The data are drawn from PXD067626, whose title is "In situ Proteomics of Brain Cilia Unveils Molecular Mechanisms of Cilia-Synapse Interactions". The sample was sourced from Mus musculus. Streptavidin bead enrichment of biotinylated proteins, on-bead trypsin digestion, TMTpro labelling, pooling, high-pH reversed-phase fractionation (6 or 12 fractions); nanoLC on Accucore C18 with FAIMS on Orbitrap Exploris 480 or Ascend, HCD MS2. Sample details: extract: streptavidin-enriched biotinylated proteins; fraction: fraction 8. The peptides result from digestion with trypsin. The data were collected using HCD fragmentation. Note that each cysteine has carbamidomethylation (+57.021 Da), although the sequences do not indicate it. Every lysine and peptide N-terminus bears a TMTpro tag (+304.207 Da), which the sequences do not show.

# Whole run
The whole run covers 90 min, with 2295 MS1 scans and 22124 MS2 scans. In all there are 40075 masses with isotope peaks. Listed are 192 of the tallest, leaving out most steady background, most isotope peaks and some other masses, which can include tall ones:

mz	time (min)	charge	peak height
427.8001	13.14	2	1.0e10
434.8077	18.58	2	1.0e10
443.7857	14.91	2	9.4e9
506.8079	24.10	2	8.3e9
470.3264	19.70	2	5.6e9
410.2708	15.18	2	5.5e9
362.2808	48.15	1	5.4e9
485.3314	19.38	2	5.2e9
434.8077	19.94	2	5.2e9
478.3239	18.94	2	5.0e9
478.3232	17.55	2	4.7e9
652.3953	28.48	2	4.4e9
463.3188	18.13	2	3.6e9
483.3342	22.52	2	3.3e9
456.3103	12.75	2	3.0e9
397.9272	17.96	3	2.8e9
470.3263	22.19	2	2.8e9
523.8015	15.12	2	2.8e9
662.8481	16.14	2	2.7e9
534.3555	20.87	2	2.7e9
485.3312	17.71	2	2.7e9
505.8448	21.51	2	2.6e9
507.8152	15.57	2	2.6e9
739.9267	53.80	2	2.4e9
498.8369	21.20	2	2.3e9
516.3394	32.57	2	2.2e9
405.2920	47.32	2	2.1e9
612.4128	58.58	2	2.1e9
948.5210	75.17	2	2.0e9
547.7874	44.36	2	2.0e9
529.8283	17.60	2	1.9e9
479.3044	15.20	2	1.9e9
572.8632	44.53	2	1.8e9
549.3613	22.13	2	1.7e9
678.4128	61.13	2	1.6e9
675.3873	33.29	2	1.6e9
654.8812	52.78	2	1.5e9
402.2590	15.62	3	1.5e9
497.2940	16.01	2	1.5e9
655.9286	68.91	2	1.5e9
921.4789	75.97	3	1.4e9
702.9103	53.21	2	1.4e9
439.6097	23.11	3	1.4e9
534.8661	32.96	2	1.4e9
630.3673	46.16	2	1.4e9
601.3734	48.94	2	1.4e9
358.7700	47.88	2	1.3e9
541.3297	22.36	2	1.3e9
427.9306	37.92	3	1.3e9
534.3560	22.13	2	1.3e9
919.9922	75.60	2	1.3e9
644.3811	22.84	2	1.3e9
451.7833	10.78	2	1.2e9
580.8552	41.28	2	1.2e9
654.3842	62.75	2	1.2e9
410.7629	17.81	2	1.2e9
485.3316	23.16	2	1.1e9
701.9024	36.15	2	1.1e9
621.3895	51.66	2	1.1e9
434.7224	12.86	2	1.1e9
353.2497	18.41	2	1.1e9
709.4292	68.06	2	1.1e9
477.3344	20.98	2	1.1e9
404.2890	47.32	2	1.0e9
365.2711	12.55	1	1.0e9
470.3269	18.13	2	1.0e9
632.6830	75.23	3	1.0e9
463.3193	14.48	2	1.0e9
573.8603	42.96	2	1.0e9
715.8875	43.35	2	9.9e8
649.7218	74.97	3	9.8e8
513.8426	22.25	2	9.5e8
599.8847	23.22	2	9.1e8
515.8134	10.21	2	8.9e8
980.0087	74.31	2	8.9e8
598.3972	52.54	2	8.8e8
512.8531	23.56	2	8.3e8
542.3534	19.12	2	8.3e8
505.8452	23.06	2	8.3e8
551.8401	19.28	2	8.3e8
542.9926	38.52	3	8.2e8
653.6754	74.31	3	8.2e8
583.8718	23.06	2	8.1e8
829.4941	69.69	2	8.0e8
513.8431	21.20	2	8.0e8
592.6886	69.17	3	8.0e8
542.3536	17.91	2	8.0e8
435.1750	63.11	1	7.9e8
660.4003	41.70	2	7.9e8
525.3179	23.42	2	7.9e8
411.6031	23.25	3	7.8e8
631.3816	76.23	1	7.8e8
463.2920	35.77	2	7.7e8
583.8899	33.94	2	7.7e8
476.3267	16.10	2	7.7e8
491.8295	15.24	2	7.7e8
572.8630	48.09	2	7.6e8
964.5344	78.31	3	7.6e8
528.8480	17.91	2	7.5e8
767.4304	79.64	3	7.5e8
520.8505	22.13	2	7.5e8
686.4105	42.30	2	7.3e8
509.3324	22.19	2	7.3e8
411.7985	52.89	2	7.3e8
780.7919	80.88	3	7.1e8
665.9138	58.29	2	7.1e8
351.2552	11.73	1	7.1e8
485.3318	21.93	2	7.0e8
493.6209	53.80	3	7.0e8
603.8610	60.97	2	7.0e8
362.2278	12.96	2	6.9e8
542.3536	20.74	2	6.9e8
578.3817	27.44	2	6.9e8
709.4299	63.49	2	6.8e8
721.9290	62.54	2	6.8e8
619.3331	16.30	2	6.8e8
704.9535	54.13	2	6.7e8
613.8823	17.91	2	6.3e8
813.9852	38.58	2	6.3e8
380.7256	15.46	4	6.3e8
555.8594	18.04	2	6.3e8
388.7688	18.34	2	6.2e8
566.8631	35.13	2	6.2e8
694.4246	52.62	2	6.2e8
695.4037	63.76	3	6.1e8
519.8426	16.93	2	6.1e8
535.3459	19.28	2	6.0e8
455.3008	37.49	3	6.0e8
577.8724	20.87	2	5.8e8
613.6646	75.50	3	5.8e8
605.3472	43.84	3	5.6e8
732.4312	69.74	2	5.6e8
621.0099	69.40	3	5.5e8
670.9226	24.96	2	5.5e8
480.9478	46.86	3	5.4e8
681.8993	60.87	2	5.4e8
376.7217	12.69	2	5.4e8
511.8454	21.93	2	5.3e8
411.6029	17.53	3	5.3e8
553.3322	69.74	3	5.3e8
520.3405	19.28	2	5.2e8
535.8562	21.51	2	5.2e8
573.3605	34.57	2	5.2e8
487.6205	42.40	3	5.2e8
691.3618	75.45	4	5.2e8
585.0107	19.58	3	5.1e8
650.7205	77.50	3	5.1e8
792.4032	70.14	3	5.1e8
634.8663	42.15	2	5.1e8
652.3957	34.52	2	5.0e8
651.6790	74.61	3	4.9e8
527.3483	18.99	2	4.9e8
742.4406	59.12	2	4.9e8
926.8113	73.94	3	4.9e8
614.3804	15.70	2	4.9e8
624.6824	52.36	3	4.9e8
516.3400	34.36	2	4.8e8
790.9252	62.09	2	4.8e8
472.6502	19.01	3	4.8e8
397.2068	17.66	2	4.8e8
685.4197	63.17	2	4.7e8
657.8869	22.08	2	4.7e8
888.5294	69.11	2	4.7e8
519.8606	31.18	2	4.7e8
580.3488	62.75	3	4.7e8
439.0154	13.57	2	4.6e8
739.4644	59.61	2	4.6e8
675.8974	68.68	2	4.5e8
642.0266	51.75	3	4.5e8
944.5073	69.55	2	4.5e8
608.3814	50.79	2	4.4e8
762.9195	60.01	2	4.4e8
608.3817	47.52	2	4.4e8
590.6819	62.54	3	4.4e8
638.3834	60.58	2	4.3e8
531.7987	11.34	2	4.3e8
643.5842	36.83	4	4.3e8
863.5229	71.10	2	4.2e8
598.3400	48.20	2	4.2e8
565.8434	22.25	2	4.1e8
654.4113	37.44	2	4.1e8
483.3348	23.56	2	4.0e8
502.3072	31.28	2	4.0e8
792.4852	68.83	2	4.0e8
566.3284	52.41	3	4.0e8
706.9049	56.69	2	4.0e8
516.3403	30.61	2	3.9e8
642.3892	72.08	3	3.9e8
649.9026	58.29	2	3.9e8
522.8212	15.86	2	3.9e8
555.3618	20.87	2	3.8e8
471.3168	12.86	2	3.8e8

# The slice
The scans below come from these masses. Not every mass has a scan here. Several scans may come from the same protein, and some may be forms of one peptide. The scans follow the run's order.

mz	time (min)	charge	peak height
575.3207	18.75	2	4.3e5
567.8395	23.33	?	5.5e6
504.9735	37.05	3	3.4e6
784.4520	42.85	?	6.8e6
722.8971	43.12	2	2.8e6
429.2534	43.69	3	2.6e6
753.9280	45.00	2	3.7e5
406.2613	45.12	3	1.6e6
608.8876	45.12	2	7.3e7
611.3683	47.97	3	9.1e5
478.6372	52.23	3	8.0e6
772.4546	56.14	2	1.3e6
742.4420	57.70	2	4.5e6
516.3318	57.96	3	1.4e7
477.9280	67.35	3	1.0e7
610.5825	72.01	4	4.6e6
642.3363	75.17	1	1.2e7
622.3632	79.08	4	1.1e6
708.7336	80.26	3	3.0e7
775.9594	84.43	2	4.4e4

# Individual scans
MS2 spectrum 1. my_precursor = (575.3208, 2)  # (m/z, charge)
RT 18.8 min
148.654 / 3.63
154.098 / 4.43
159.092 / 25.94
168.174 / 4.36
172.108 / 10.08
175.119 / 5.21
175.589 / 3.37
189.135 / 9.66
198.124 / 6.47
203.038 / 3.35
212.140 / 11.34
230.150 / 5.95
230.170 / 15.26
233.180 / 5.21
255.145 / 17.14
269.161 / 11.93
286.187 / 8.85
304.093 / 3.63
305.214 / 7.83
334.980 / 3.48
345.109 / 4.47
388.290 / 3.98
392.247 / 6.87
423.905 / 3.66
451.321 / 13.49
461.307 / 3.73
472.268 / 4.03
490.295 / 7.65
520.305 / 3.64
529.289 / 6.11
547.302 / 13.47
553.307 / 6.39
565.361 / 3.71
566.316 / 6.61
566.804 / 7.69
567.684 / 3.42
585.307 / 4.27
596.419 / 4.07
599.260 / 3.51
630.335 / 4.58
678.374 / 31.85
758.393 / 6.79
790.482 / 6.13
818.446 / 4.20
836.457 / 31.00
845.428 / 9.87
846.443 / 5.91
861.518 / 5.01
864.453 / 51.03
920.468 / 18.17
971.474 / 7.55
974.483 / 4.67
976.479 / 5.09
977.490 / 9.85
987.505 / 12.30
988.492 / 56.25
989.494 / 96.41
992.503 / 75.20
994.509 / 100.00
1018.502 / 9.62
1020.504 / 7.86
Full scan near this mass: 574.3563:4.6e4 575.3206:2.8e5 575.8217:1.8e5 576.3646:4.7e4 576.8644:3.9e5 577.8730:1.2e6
Leading candidate: SQTGWPR[Methyl]
Confidence in the match: fairly confident
Source protein: Cleavage and polyadenylation specificity factor subunit 5 (Nudt21, Q9CQF3)
Peak annotations:
mz,ion
864.453,b5
678.374,b4
836.457,a5
159.092,immonium W
269.161,y2-NH3
172.108,y1-NH3
189.135,y1
286.187,y2
305.214,intact tag
566.804,precursor-NH3^2
392.247,b1
758.393,y6
566.316,precursor-H2O^2
529.289,y4
846.443,b5-H2O
630.335,y5
472.268,y3
520.305,b2

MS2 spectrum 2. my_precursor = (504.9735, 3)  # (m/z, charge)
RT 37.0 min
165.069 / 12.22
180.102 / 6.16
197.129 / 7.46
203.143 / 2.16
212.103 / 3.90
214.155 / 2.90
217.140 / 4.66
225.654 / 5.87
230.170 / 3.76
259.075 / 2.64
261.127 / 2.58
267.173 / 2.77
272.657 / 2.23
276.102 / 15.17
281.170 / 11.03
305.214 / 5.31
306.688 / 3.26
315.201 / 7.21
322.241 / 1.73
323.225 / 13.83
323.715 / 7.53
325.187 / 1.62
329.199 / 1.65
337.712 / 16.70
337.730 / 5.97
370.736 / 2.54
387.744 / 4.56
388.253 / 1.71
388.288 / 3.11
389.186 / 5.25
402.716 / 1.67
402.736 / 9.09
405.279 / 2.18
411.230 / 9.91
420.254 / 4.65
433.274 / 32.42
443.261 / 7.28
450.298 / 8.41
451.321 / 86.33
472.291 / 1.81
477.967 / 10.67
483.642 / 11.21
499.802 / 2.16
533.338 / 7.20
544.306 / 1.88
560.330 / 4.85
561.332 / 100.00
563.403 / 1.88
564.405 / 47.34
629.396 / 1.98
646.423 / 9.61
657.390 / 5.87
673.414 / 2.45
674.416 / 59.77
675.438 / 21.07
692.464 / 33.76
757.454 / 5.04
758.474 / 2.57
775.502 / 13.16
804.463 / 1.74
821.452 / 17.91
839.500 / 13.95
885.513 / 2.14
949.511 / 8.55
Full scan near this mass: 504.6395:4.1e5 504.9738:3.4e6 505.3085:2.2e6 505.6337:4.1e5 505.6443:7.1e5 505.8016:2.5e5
Leading candidate: QQIM[Oxidation]QLK
Confidence in the match: confident
Source protein: Glypican-1 (Gpc1, Q9QZF2)
Peak annotations:
mz,ion
561.332,b2
451.321,y1
674.416,b3
564.405,y2
692.464,y3
433.274,b1
675.438,y3-NH3
821.452,b4
276.102,int M[Oxidation]Q
839.500,y4
775.502,y4-CH4SO
483.642,precursor-CH4SO^3
646.423,a3
949.511,b5
533.338,a2
657.390,b3-NH3
305.214,intact tag
389.186,int QIM[Oxidation]
757.454,b4-CH4SO
420.254,y4^2
261.127,int IM[Oxidation]
405.279,a1
885.513,b5-CH4SO
544.306,b2-NH3
388.253,y4-CH4SO^2

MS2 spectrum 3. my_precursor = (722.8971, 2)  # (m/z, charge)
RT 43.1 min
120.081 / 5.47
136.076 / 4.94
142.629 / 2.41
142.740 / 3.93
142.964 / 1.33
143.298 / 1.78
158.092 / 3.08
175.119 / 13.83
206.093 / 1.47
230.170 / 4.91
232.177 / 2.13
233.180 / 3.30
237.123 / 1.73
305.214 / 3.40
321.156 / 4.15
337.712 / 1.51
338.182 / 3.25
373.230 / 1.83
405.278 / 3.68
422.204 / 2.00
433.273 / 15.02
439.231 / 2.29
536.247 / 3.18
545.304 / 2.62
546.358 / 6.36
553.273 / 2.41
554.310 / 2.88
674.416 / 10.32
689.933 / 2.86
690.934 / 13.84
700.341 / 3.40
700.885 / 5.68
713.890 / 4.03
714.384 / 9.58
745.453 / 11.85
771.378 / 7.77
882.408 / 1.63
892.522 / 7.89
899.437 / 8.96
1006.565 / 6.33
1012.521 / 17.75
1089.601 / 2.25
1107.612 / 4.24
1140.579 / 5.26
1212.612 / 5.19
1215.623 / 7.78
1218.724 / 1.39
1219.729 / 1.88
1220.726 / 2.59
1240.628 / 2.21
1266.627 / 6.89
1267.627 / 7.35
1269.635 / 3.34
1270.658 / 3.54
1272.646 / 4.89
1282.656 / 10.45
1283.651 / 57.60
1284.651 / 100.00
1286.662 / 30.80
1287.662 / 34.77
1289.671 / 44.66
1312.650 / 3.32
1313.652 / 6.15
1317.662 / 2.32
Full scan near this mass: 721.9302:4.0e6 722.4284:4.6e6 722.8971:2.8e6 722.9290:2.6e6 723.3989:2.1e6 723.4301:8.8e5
Leading candidate: QLQAFNTYR
Confidence in the match: confident
Source protein: Spectrin beta chain, non-erythrocytic 1 (Sptbn1, Q62261)
Peak annotations:
mz,ion
1012.521,y8
433.273,b1
175.119,y1
745.453,b4
674.416,b3
714.384,precursor-NH3^2
899.437,y7
892.522,b5
771.378,y6
546.358,b2
1006.565,b6
120.081,immonium F
136.076,immonium Y
1107.612,b7
321.156,y2-NH3
713.890,precursor-H2O^2
405.278,a1
700.341,y5
305.214,intact tag
338.182,y2
536.247,y4-NH3
158.092,y1-NH3
553.273,y4
439.231,y3
1089.601,b7-H2O
422.204,y3-NH3
882.408,y7-NH3

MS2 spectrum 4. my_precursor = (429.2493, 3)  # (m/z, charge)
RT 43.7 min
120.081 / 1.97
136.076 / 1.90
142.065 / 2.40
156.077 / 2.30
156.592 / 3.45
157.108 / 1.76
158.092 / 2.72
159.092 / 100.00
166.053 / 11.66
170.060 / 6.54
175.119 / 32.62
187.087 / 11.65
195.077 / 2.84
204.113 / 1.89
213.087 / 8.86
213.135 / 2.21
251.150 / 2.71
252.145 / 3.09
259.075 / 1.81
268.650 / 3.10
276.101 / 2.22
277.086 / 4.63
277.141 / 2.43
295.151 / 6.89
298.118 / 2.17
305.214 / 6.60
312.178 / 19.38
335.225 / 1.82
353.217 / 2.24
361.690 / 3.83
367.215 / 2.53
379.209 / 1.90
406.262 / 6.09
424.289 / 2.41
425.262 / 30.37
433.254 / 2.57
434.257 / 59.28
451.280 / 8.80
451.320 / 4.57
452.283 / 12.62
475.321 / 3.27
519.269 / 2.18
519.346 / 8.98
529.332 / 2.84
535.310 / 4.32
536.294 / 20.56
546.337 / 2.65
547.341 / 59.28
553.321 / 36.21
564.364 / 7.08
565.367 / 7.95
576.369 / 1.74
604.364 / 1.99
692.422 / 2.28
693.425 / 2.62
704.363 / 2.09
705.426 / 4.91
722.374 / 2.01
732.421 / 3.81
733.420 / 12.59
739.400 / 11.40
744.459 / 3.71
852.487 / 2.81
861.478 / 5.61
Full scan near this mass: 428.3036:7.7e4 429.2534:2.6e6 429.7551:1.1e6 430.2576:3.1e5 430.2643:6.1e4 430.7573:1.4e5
Leading candidate: ELWQIHR
Confidence in the match: confident
Source protein: Ribosomal protein S6 kinase delta-1 (Rps6kc1, Q8BLK9)
Peak annotations:
mz,ion
159.092,immonium W
434.257,b1
547.341,b2
553.321,y4
175.119,y1
425.262,y3
536.294,y4-NH3
312.178,y2
733.420,b3
739.400,y5
519.346,a2
295.151,y2-NH3
305.214,intact tag
406.262,a1
861.478,b4
705.426,a3
535.310,y4-H2O
361.690,y5-NH3^2
156.592,y2^2
268.650,y4-NH3^2
529.332,b2-H2O
852.487,y6
158.092,y1-NH3
251.150,int IH
213.135,y3^2
722.374,y5-NH3
379.209,int QIH
157.108,y1-H2O

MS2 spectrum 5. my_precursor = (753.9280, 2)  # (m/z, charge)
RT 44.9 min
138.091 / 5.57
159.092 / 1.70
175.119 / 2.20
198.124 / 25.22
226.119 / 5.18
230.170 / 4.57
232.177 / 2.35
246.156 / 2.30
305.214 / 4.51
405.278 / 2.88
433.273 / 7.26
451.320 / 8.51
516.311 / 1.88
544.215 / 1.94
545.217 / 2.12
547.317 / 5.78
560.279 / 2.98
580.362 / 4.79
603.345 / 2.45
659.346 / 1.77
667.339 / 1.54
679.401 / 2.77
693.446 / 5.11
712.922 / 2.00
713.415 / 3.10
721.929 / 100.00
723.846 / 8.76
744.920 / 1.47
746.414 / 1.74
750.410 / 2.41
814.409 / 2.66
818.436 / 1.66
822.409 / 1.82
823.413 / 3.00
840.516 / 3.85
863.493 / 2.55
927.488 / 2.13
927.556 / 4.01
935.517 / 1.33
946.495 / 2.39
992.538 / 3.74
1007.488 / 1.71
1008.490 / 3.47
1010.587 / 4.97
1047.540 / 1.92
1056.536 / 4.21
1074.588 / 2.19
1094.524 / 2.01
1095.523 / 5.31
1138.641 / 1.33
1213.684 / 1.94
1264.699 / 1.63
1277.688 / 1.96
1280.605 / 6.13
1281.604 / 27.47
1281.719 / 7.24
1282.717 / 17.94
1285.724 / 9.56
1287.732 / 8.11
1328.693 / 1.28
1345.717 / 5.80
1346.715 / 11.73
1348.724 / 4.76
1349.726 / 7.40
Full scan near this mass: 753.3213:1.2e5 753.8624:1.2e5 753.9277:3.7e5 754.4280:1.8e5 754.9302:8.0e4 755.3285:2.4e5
Leading candidate: QM[Oxidation]SFLEK
Confidence in the match: fairly confident
Source protein: Ribosome quality control complex subunit TCF25 (Tcf25, Q8R3L2)
Peak annotations:
mz,ion
721.929,precursor-CH4SO^2
451.320,y1
433.273,b1
693.446,y3
1010.587,y6-CH4SO
580.362,y2
305.214,intact tag
1056.536,b6
927.556,y5
840.516,y4
992.538,b6-CH4SO
405.278,a1
814.409,b4
863.493,b5-CH4SO
603.345,b3-CH4SO
750.410,b4-CH4SO
1074.588,y6
927.488,b5
516.311,b2-CH4SO
667.339,b3
744.920,precursor-H2O^2

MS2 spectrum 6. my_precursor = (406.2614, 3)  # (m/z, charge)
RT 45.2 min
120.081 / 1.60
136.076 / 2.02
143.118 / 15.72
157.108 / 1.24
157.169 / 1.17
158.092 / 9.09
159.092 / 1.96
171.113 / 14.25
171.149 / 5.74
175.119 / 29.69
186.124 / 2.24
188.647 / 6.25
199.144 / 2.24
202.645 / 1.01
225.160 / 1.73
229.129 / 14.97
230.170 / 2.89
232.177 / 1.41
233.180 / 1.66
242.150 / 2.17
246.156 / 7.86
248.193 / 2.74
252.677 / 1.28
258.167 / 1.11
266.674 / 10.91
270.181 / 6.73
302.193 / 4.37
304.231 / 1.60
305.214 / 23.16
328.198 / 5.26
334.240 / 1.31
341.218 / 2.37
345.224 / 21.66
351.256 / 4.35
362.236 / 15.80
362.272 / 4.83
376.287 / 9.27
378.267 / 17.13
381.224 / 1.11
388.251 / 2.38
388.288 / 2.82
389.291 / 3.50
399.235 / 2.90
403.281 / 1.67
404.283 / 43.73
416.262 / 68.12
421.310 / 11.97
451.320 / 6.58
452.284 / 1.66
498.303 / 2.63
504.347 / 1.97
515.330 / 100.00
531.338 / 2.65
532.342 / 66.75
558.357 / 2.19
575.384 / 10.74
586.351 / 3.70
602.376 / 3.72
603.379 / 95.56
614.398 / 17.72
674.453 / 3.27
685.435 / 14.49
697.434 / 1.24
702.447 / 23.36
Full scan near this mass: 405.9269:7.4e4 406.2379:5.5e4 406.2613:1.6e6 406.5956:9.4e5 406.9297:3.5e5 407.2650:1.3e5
Leading candidate: VQAVVAVAR
Confidence in the match: confident
Source protein: Spectrin beta chain, non-erythrocytic 1 (Sptbn1, Q62261)
Peak annotations:
mz,ion
515.330,y5
603.379,b3
416.262,y4
532.342,b2
404.283,b1
175.119,y1
702.447,b4
305.214,intact tag
345.224,y3
614.398,y6
143.118,int AV-CO
229.129,y2-NH3
685.435,y7
171.113,int AV
575.384,a3
376.287,a1
158.092,y1-NH3
246.156,y2
270.181,int AVV
171.149,int VV-CO
328.198,y3-NH3
586.351,b3-NH3
674.453,a4
399.235,y4-NH3
498.303,y5-NH3
341.218,int AVVA
199.144,int VV
242.150,int AVA
504.347,a2
157.108,y1-H2O
258.167,y5^2

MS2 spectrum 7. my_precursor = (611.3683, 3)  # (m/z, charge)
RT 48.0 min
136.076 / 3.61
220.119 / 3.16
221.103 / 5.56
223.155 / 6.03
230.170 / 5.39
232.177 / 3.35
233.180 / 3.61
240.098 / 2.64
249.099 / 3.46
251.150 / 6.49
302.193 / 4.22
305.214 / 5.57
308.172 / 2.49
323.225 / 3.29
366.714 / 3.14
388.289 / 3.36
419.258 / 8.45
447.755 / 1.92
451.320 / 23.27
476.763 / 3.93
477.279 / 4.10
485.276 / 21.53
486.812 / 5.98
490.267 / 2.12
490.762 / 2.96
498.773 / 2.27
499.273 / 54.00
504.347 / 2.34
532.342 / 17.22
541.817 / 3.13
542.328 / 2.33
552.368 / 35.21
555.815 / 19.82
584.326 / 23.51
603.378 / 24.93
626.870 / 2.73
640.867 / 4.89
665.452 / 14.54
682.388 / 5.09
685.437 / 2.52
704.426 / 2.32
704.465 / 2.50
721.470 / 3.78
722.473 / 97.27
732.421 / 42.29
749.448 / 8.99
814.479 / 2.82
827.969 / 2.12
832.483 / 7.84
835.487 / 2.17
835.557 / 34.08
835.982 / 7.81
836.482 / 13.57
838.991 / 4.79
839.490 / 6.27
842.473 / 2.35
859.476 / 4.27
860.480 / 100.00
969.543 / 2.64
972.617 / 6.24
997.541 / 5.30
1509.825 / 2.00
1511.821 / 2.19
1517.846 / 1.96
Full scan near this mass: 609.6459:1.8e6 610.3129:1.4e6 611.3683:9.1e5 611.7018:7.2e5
Leading candidate: NLAEQHLGLTK
Confidence in the match: confident
Source protein: Spectrin beta chain, non-erythrocytic 1 (Sptbn1, Q62261)
Peak annotations:
mz,ion
860.480,b5
722.473,y4
499.273,b6^2
732.421,b4
552.368,y2
835.557,y5
603.378,b3
584.326,b8^2
451.320,y1
555.815,b7^2
532.342,b2
665.452,y3
419.258,b1
832.483,a5
251.150,int HL
972.617,y6
223.155,int HL-CO
486.812,y6^2
305.214,intact tag
997.541,b6
682.388,b10-H2O^2
640.867,b9^2
490.762,b6-NH3^2
969.543,a6
704.465,y4-H2O
308.172,int HLG
842.473,b5-H2O
504.347,a2
542.328,y7-NH3^2
704.426,a4
490.267,b6-H2O^2

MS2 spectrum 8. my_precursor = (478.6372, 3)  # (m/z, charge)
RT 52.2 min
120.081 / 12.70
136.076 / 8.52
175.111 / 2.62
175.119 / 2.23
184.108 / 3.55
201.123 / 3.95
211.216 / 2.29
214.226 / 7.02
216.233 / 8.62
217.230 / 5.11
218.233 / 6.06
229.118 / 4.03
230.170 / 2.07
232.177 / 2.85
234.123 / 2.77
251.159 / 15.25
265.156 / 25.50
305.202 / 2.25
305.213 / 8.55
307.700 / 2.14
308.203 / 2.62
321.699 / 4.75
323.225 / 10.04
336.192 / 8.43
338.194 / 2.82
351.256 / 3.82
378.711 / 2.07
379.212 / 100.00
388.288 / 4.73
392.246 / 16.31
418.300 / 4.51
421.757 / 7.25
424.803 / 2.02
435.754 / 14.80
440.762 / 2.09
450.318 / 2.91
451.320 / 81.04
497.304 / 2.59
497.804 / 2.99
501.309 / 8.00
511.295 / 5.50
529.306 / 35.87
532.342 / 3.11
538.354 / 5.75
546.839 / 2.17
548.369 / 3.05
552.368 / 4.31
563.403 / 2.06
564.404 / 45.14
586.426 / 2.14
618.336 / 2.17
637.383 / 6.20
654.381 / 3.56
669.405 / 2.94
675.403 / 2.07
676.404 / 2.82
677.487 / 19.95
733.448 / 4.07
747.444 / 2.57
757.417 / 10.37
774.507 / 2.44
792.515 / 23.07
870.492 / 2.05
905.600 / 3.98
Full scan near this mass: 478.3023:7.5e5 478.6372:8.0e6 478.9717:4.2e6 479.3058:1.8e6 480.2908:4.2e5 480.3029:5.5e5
Leading candidate: SHLDLLK
Confidence in the match: fairly confident
Other possibilities: SHLDLIK (doubtful)
Source protein: Brefeldin A-inhibited guanine nucleotide-exchange protein 3 (Arfgef3, Q3UGY8) (or a close relative)
Peak annotations for the leading candidate:
mz,ion
379.212,b4^2
451.320,y1
564.404,y2
529.306,b2
265.156,b2^2
792.515,y4
677.487,y3
392.246,b1
435.754,b5^2
757.417,b4
305.213,intact tag
501.309,a2
511.295,b2-H2O
321.699,b3^2
229.118,int LD
905.600,y5
201.123,int LD-CO
774.507,y4-H2O

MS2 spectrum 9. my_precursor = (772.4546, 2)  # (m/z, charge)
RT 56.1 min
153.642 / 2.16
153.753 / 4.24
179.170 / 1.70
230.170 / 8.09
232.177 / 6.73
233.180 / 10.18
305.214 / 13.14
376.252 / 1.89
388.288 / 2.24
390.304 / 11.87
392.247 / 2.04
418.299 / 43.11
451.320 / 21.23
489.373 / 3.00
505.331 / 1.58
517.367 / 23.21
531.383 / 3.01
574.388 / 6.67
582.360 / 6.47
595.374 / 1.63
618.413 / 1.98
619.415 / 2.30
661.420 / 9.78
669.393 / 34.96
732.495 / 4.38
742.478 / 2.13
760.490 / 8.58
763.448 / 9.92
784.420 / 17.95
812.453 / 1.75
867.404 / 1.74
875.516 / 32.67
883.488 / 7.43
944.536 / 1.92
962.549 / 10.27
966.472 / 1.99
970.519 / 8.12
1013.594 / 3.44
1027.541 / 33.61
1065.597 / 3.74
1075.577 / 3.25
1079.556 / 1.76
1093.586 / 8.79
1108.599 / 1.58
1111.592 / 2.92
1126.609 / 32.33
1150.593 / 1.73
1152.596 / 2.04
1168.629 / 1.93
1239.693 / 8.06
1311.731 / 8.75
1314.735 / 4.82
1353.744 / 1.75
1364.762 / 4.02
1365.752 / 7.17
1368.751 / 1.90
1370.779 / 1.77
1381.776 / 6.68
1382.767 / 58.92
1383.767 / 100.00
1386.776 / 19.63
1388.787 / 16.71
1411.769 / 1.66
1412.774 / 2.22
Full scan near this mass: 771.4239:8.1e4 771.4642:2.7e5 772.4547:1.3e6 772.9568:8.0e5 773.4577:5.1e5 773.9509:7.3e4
Leading candidate: LVGSVDSMK
Confidence in the match: confident
Source protein: Brefeldin A-inhibited guanine nucleotide-exchange protein 3 (Arfgef3, Q3UGY8)
Peak annotations:
mz,ion
418.299,b1
669.393,y3
1027.541,y7
875.516,b6
1126.609,y8
517.367,b2
451.320,y1
784.420,y4
305.214,intact tag
390.304,a1
962.549,b7
763.448,precursor-H2O^2
661.420,b4
1093.586,b8
760.490,b5
970.519,y6
883.488,y5
574.388,b3
582.360,y2
732.495,a5
1065.597,a8
1075.577,b8-H2O
489.373,a2
742.478,b5-H2O
944.536,b7-H2O
1108.599,y8-H2O

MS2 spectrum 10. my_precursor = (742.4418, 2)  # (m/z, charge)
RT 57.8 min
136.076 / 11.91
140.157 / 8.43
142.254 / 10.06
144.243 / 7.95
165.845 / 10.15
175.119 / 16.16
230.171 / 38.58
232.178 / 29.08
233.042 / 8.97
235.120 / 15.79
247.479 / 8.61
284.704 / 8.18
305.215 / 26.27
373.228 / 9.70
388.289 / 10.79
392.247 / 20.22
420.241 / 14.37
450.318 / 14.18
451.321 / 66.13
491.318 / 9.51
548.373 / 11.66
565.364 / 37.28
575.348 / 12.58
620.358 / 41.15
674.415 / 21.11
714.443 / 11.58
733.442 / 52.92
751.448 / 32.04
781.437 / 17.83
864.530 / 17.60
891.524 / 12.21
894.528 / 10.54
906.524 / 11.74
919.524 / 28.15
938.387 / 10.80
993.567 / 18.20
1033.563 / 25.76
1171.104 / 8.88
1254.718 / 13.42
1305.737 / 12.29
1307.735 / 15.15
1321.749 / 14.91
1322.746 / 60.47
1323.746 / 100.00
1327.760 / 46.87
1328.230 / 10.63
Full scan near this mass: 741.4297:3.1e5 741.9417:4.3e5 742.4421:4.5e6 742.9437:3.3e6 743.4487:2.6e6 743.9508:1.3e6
Leading candidate: SVELWNK
Confidence in the match: confident
Source protein: MAP kinase-activating death domain protein (Madd, Q80U28)
Peak annotations:
mz,ion
451.321,y1
733.442,b4
620.358,b3
565.364,y2
751.448,y3
919.524,b5
305.215,intact tag
1033.563,b6
392.247,b1
993.567,y5
864.530,y4
891.524,a5
491.318,b2

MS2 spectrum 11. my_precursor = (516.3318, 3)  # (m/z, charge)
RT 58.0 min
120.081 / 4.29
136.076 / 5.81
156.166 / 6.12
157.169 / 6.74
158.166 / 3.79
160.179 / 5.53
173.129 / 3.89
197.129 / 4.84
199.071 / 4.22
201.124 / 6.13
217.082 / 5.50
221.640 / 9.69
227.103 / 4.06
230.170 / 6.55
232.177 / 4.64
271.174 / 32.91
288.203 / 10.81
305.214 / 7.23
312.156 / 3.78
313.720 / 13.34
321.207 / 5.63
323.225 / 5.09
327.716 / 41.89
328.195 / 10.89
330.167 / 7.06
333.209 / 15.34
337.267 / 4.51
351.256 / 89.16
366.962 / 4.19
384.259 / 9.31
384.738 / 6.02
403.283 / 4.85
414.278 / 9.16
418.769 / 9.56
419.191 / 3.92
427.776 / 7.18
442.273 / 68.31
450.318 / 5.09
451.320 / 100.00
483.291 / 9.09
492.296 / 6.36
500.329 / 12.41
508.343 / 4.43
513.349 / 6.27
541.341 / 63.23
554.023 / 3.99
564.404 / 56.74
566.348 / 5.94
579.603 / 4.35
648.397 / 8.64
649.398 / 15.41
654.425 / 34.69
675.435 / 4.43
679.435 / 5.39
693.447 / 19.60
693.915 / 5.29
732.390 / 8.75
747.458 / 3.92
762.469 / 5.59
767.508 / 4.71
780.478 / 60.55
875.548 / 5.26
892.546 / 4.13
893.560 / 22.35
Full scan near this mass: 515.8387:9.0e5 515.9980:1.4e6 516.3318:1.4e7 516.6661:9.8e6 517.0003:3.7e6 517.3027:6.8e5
Leading candidate: HVILSEIK
Confidence in the match: confident
Source protein: Ribosome quality control complex subunit TCF25 (Tcf25, Q8R3L2)
Peak annotations:
mz,ion
451.320,y1
442.273,b1
541.341,b2
780.478,y4
564.404,y2
327.716,b3^2
654.425,b3
271.174,b2^2
893.560,y5
693.447,y3
221.640,b1^2
418.769,b5-H2O^2
384.259,b4^2
414.278,a1
483.291,b6-H2O^2
305.214,intact tag
427.776,b5^2
330.167,int LSE
492.296,b6^2
513.349,a2
201.124,int LS
762.469,y4-H2O
217.082,int SE
875.548,y5-H2O
767.508,b4
675.435,y3-H2O
199.071,int SE-H2O
173.129,int LS-CO
312.156,int LSE-H2O

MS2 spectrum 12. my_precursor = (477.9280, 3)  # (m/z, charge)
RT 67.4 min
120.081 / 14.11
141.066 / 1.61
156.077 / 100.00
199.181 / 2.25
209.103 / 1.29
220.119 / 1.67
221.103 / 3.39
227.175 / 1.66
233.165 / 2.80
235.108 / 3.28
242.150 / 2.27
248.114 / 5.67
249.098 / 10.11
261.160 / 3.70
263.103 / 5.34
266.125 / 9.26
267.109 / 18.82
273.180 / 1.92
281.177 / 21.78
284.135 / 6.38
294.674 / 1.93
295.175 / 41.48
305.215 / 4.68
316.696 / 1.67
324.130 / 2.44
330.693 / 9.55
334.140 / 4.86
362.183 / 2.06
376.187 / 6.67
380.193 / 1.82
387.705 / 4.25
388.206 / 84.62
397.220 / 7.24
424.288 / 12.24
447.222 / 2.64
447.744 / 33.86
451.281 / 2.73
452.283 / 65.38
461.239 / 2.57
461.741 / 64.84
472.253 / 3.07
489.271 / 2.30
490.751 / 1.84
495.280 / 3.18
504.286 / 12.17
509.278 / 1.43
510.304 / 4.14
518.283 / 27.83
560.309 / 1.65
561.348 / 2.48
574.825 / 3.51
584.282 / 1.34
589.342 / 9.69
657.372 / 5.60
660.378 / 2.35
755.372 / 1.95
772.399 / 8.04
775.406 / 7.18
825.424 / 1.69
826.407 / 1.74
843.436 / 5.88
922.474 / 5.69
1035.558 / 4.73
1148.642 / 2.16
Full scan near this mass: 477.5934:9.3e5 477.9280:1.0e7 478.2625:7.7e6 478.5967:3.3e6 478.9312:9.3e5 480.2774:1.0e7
Leading candidate: FHADFLLQH
Confidence in the match: confident
Source protein: Serine hydrolase BPHL (Bphl, Q8R164)
Peak annotations:
mz,ion
156.077,y1
388.206,b4^2
452.283,b1
461.741,b5^2
295.175,b2^2
518.283,b6^2
267.109,y2-NH3
120.081,immonium F
424.288,a1
589.342,b2
330.693,b3^2
266.125,y2-H2O
772.399,y6
397.220,y3
775.406,b4
376.187,int DFL
284.135,y2
843.436,y7
922.474,b5
657.372,y5
263.103,int DF
334.140,int ADF
1035.558,b6
305.215,intact tag
510.304,y4
261.160,int FL
574.825,b7^2
235.108,int DF-CO
472.253,precursor-NH3^3
233.165,int FL-CO
447.222,int ADFL
561.348,a2
324.130,int HAD
660.378,b3
489.271,int DFLL
242.150,int LQ
199.181,int LL-CO
1148.642,b7
755.372,y6-NH3
490.751,y8^2
380.193,y3-NH3
826.407,y7-NH3
825.424,y7-H2O
227.175,int LL
509.278,b6-H2O^2
209.103,int HA

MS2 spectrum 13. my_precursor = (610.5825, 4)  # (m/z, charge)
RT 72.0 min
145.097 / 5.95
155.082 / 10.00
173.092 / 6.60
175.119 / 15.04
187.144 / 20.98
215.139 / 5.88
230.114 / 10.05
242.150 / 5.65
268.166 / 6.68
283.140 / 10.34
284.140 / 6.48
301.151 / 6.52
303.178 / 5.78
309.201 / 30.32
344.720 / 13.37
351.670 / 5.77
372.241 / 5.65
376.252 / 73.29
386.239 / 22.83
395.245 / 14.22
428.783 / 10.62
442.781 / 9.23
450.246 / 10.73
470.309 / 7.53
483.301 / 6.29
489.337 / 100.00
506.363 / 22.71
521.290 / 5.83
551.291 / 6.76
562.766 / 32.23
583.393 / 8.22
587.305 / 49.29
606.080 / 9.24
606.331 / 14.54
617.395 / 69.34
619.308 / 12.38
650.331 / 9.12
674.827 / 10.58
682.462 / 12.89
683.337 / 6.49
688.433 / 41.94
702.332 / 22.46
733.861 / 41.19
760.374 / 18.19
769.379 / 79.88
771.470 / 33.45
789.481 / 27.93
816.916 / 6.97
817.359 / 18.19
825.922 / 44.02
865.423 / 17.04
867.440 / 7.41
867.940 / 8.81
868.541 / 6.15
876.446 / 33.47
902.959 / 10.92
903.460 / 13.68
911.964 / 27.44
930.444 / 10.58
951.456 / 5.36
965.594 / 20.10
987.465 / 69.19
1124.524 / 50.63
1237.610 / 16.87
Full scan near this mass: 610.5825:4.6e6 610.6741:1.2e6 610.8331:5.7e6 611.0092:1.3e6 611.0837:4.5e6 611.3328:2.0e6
Leading candidate: ALQATLATQLHGIDDHFQR
Confidence in the match: confident
Source protein: Glypican-1 (Gpc1, Q9QZF2)
Peak annotations:
mz,ion
489.337,b2
769.379,y13^2
376.252,b1
617.395,b3
987.465,y8
1124.524,y9
587.305,y4
825.922,y14^2
688.433,b4
733.861,y12^2
876.446,y15^2
771.470,b5-H2O
562.766,y9^2
789.481,b5
911.964,y16^2
702.332,y5
187.144,int TL-CO
760.374,y13-H2O^2
817.359,y6
1237.610,y10
175.119,y1
606.331,precursor-NH3^4
903.460,y16-NH3^2
619.308,y10^2
902.959,y16-H2O^2
450.246,y3
674.827,y11-NH3^2
930.444,y7
283.140,int QAT-H2O
230.114,int TQ
155.082,int AT-H2O
606.080,precursor-H2O^4
867.940,y15-NH3^2
867.440,y15-H2O^2
816.916,y14-H2O^2
173.092,int AT
301.151,int QAT
683.337,y11^2
145.097,int AT-CO
215.139,int TL
303.178,y2
351.670,y5^2
242.150,int LQ

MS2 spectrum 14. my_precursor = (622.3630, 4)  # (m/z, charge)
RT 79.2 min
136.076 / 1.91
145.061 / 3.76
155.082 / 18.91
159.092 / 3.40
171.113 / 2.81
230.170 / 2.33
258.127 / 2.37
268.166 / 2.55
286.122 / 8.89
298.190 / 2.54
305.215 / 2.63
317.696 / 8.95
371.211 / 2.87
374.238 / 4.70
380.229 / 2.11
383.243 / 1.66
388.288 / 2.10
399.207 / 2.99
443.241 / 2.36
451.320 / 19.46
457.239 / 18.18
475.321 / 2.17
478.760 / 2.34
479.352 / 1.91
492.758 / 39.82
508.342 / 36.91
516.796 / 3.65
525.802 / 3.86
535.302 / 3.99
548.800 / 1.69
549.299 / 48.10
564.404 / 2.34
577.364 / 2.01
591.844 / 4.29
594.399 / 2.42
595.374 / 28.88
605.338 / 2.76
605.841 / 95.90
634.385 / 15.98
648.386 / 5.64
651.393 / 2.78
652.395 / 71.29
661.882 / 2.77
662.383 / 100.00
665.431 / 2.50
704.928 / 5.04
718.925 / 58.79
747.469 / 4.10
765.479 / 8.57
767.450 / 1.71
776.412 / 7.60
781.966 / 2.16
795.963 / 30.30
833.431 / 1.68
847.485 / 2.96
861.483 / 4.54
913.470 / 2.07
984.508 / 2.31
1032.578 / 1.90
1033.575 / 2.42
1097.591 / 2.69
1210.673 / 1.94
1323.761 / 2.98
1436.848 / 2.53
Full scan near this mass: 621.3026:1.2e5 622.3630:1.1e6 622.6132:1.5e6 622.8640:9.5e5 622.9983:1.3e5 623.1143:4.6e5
Leading candidate: VGEGEHAILLLPGMLGSGK
Confidence in the match: confident
Source protein: Serine hydrolase BPHL (Bphl, Q8R164)
Peak annotations:
mz,ion
662.383,b10^2
605.841,b9^2
652.395,y4
718.925,b11^2
549.299,b8^2
492.758,b7^2
508.342,y2
795.963,b13^2
595.374,y3
451.320,y1
155.082,int PG
457.239,b6^2
634.385,y4-H2O
317.696,y4-H2O^2
286.122,int PGM
765.479,y5
776.412,b5
374.238,y5-H2O^2
861.483,b14^2
747.469,y5-H2O
525.802,y8^2
145.061,int GS
516.796,y8-H2O^2
399.207,int LPGM
1323.761,b10
171.113,int LG
1097.591,b8
305.215,intact tag
268.166,int LPG
298.190,y3^2
1436.848,b11
1033.575,y8-NH3
984.508,b7
913.470,b6
577.364,y3-H2O
1210.673,b9
1032.578,y8-H2O
767.450,b12^2
383.243,y5^2

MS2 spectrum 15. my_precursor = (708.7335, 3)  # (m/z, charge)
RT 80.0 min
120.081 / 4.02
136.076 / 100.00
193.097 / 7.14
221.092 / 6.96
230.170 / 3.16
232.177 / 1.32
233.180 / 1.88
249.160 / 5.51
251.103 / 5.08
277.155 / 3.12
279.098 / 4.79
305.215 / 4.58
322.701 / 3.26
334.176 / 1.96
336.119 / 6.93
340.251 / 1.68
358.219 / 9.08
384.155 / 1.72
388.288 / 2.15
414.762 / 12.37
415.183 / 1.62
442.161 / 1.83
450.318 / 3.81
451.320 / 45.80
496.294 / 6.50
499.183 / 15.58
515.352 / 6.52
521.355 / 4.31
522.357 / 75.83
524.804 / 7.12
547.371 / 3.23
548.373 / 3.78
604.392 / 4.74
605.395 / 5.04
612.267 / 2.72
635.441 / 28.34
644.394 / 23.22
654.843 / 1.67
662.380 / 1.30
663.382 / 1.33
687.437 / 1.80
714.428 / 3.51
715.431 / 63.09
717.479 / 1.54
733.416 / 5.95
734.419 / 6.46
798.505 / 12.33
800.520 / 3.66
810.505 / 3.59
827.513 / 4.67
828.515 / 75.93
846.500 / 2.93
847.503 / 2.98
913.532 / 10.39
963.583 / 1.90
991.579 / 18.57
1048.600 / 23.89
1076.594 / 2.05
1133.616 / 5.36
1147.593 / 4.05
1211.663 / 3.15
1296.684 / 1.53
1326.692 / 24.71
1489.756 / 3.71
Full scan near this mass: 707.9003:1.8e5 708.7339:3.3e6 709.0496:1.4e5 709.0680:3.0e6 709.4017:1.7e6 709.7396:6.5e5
Leading candidate: PLEALYGYDYLAK
Confidence in the match: confident
Source protein: Serine hydrolase BPHL (Bphl, Q8R164)
Peak annotations:
mz,ion
136.076,immonium Y
828.515,b5
522.357,y2
715.431,b4
451.320,y1
635.441,y3
1326.692,b9
1048.600,b7
644.394,b3
991.579,b6
499.183,int YGYD
798.505,y4
913.532,y5
193.097,int YG-CO
221.092,int YG
336.119,int GYD
515.352,b2
249.160,int LY-CO
1133.616,y7
251.103,int YD-CO
279.098,int YD
305.215,intact tag
1489.756,b10
800.520,a5
810.505,b5-H2O
1211.663,b8
277.155,int LY
1076.594,y6
334.176,int LYG
963.583,a6
442.161,int YDY
687.437,a4
384.155,int YGY
1296.684,y8

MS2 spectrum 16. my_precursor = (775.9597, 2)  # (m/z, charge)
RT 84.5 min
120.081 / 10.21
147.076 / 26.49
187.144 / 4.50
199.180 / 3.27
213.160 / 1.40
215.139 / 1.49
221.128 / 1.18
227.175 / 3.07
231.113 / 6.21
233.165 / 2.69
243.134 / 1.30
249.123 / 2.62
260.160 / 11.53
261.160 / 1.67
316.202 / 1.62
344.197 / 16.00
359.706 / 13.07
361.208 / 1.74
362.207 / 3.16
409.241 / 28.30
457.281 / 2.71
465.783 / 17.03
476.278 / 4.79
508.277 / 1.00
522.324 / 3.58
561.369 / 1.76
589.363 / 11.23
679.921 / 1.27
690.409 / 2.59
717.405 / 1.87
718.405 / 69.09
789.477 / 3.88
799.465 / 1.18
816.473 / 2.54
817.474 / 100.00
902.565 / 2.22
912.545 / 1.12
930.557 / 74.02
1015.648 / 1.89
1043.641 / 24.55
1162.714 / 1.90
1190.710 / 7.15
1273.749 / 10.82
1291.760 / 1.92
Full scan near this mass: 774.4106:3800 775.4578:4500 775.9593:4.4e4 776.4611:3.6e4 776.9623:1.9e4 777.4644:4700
Leading candidate: GNLEVLLFTIQ
Confidence in the match: confident
Source protein: Spectrin beta chain, non-erythrocytic 1 (Sptbn1, Q62261) (or a close relative)
Peak annotations:
mz,ion
817.474,b5
930.557,b6
718.405,b4
147.076,y1
1043.641,b7
344.197,int LFT-H2O
260.160,y2
589.363,b3
1273.749,b9-H2O
120.081,immonium F
1190.710,b8
231.113,int FT-H2O
476.278,b2
187.144,int TI-CO
789.477,a5
199.180,int LL-CO
362.207,int LFT
227.175,int LL
233.165,int LF-CO
249.123,int FT
690.409,a4
902.565,a6
1291.760,b9
1162.714,a8
1015.648,a7
561.369,a3
361.208,y3
261.160,int LF
215.139,int TI
213.160,int VL
243.134,y2-NH3
799.465,b5-H2O
221.128,int FT-CO
912.545,b6-H2O
508.277,y4

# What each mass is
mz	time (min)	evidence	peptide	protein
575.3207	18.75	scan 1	SQTGWPR[Methyl]	Nudt21
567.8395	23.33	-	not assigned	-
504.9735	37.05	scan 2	QQIM[Oxidation]QLK	Gpc1
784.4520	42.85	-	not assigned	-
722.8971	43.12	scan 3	QLQAFNTYR	Sptbn1
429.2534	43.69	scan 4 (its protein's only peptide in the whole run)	ELWQIHR	Rps6kc1 (rests on one peptide)
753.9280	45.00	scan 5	QM[Oxidation]SFLEK	Tcf25
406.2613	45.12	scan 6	VQAVVAVAR	Sptbn1
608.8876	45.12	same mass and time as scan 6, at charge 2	VQAVVAVAR	Sptbn1
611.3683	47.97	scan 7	NLAEQHLGLTK	Sptbn1
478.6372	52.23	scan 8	SHLDLLK	Arfgef3 (or a close relative)
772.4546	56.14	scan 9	LVGSVDSMK	Arfgef3
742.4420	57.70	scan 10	SVELWNK	Madd
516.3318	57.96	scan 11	HVILSEIK	Tcf25
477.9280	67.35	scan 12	FHADFLLQH	Bphl
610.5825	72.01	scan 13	ALQATLATQLHGIDDHFQR	Gpc1
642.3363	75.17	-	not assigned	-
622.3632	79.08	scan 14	VGEGEHAILLLPGMLGSGK	Bphl
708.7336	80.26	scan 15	PLEALYGYDYLAK	Bphl
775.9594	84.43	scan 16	GNLEVLLFTIQ	Sptbn1 (or a close relative)

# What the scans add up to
- Scans 2 and 13: 2 peptides of Glypican-1 (Gpc1, Q9QZF2). These scans cover residues 95-113 and 454-460 of its 557 residues.
- Scans 3, 6, 7 and 16: 4 peptides of Spectrin beta chain, non-erythrocytic 1 (Sptbn1, Q62261). These scans cover residues 239-249, 340-348, 360-370 and 478-486 of its 2363 residues. 1 of the peptides could also come from a close relative.
- Scans 5 and 11: 2 peptides of Ribosome quality control complex subunit TCF25 (Tcf25, Q8R3L2). These scans cover residues 350-356 and 558-565 of its 676 residues.
- Scans 8 and 9: 2 peptides of Brefeldin A-inhibited guanine nucleotide-exchange protein 3 (Arfgef3, Q3UGY8). These scans cover residues 332-340 and 399-405 of its 2170 residues. 1 of the peptides could also come from a close relative.
- Scans 12, 14 and 15: 3 peptides of Serine hydrolase BPHL (Bphl, Q8R164). These scans cover residues 56-74, 192-204 and 250-258 of its 291 residues.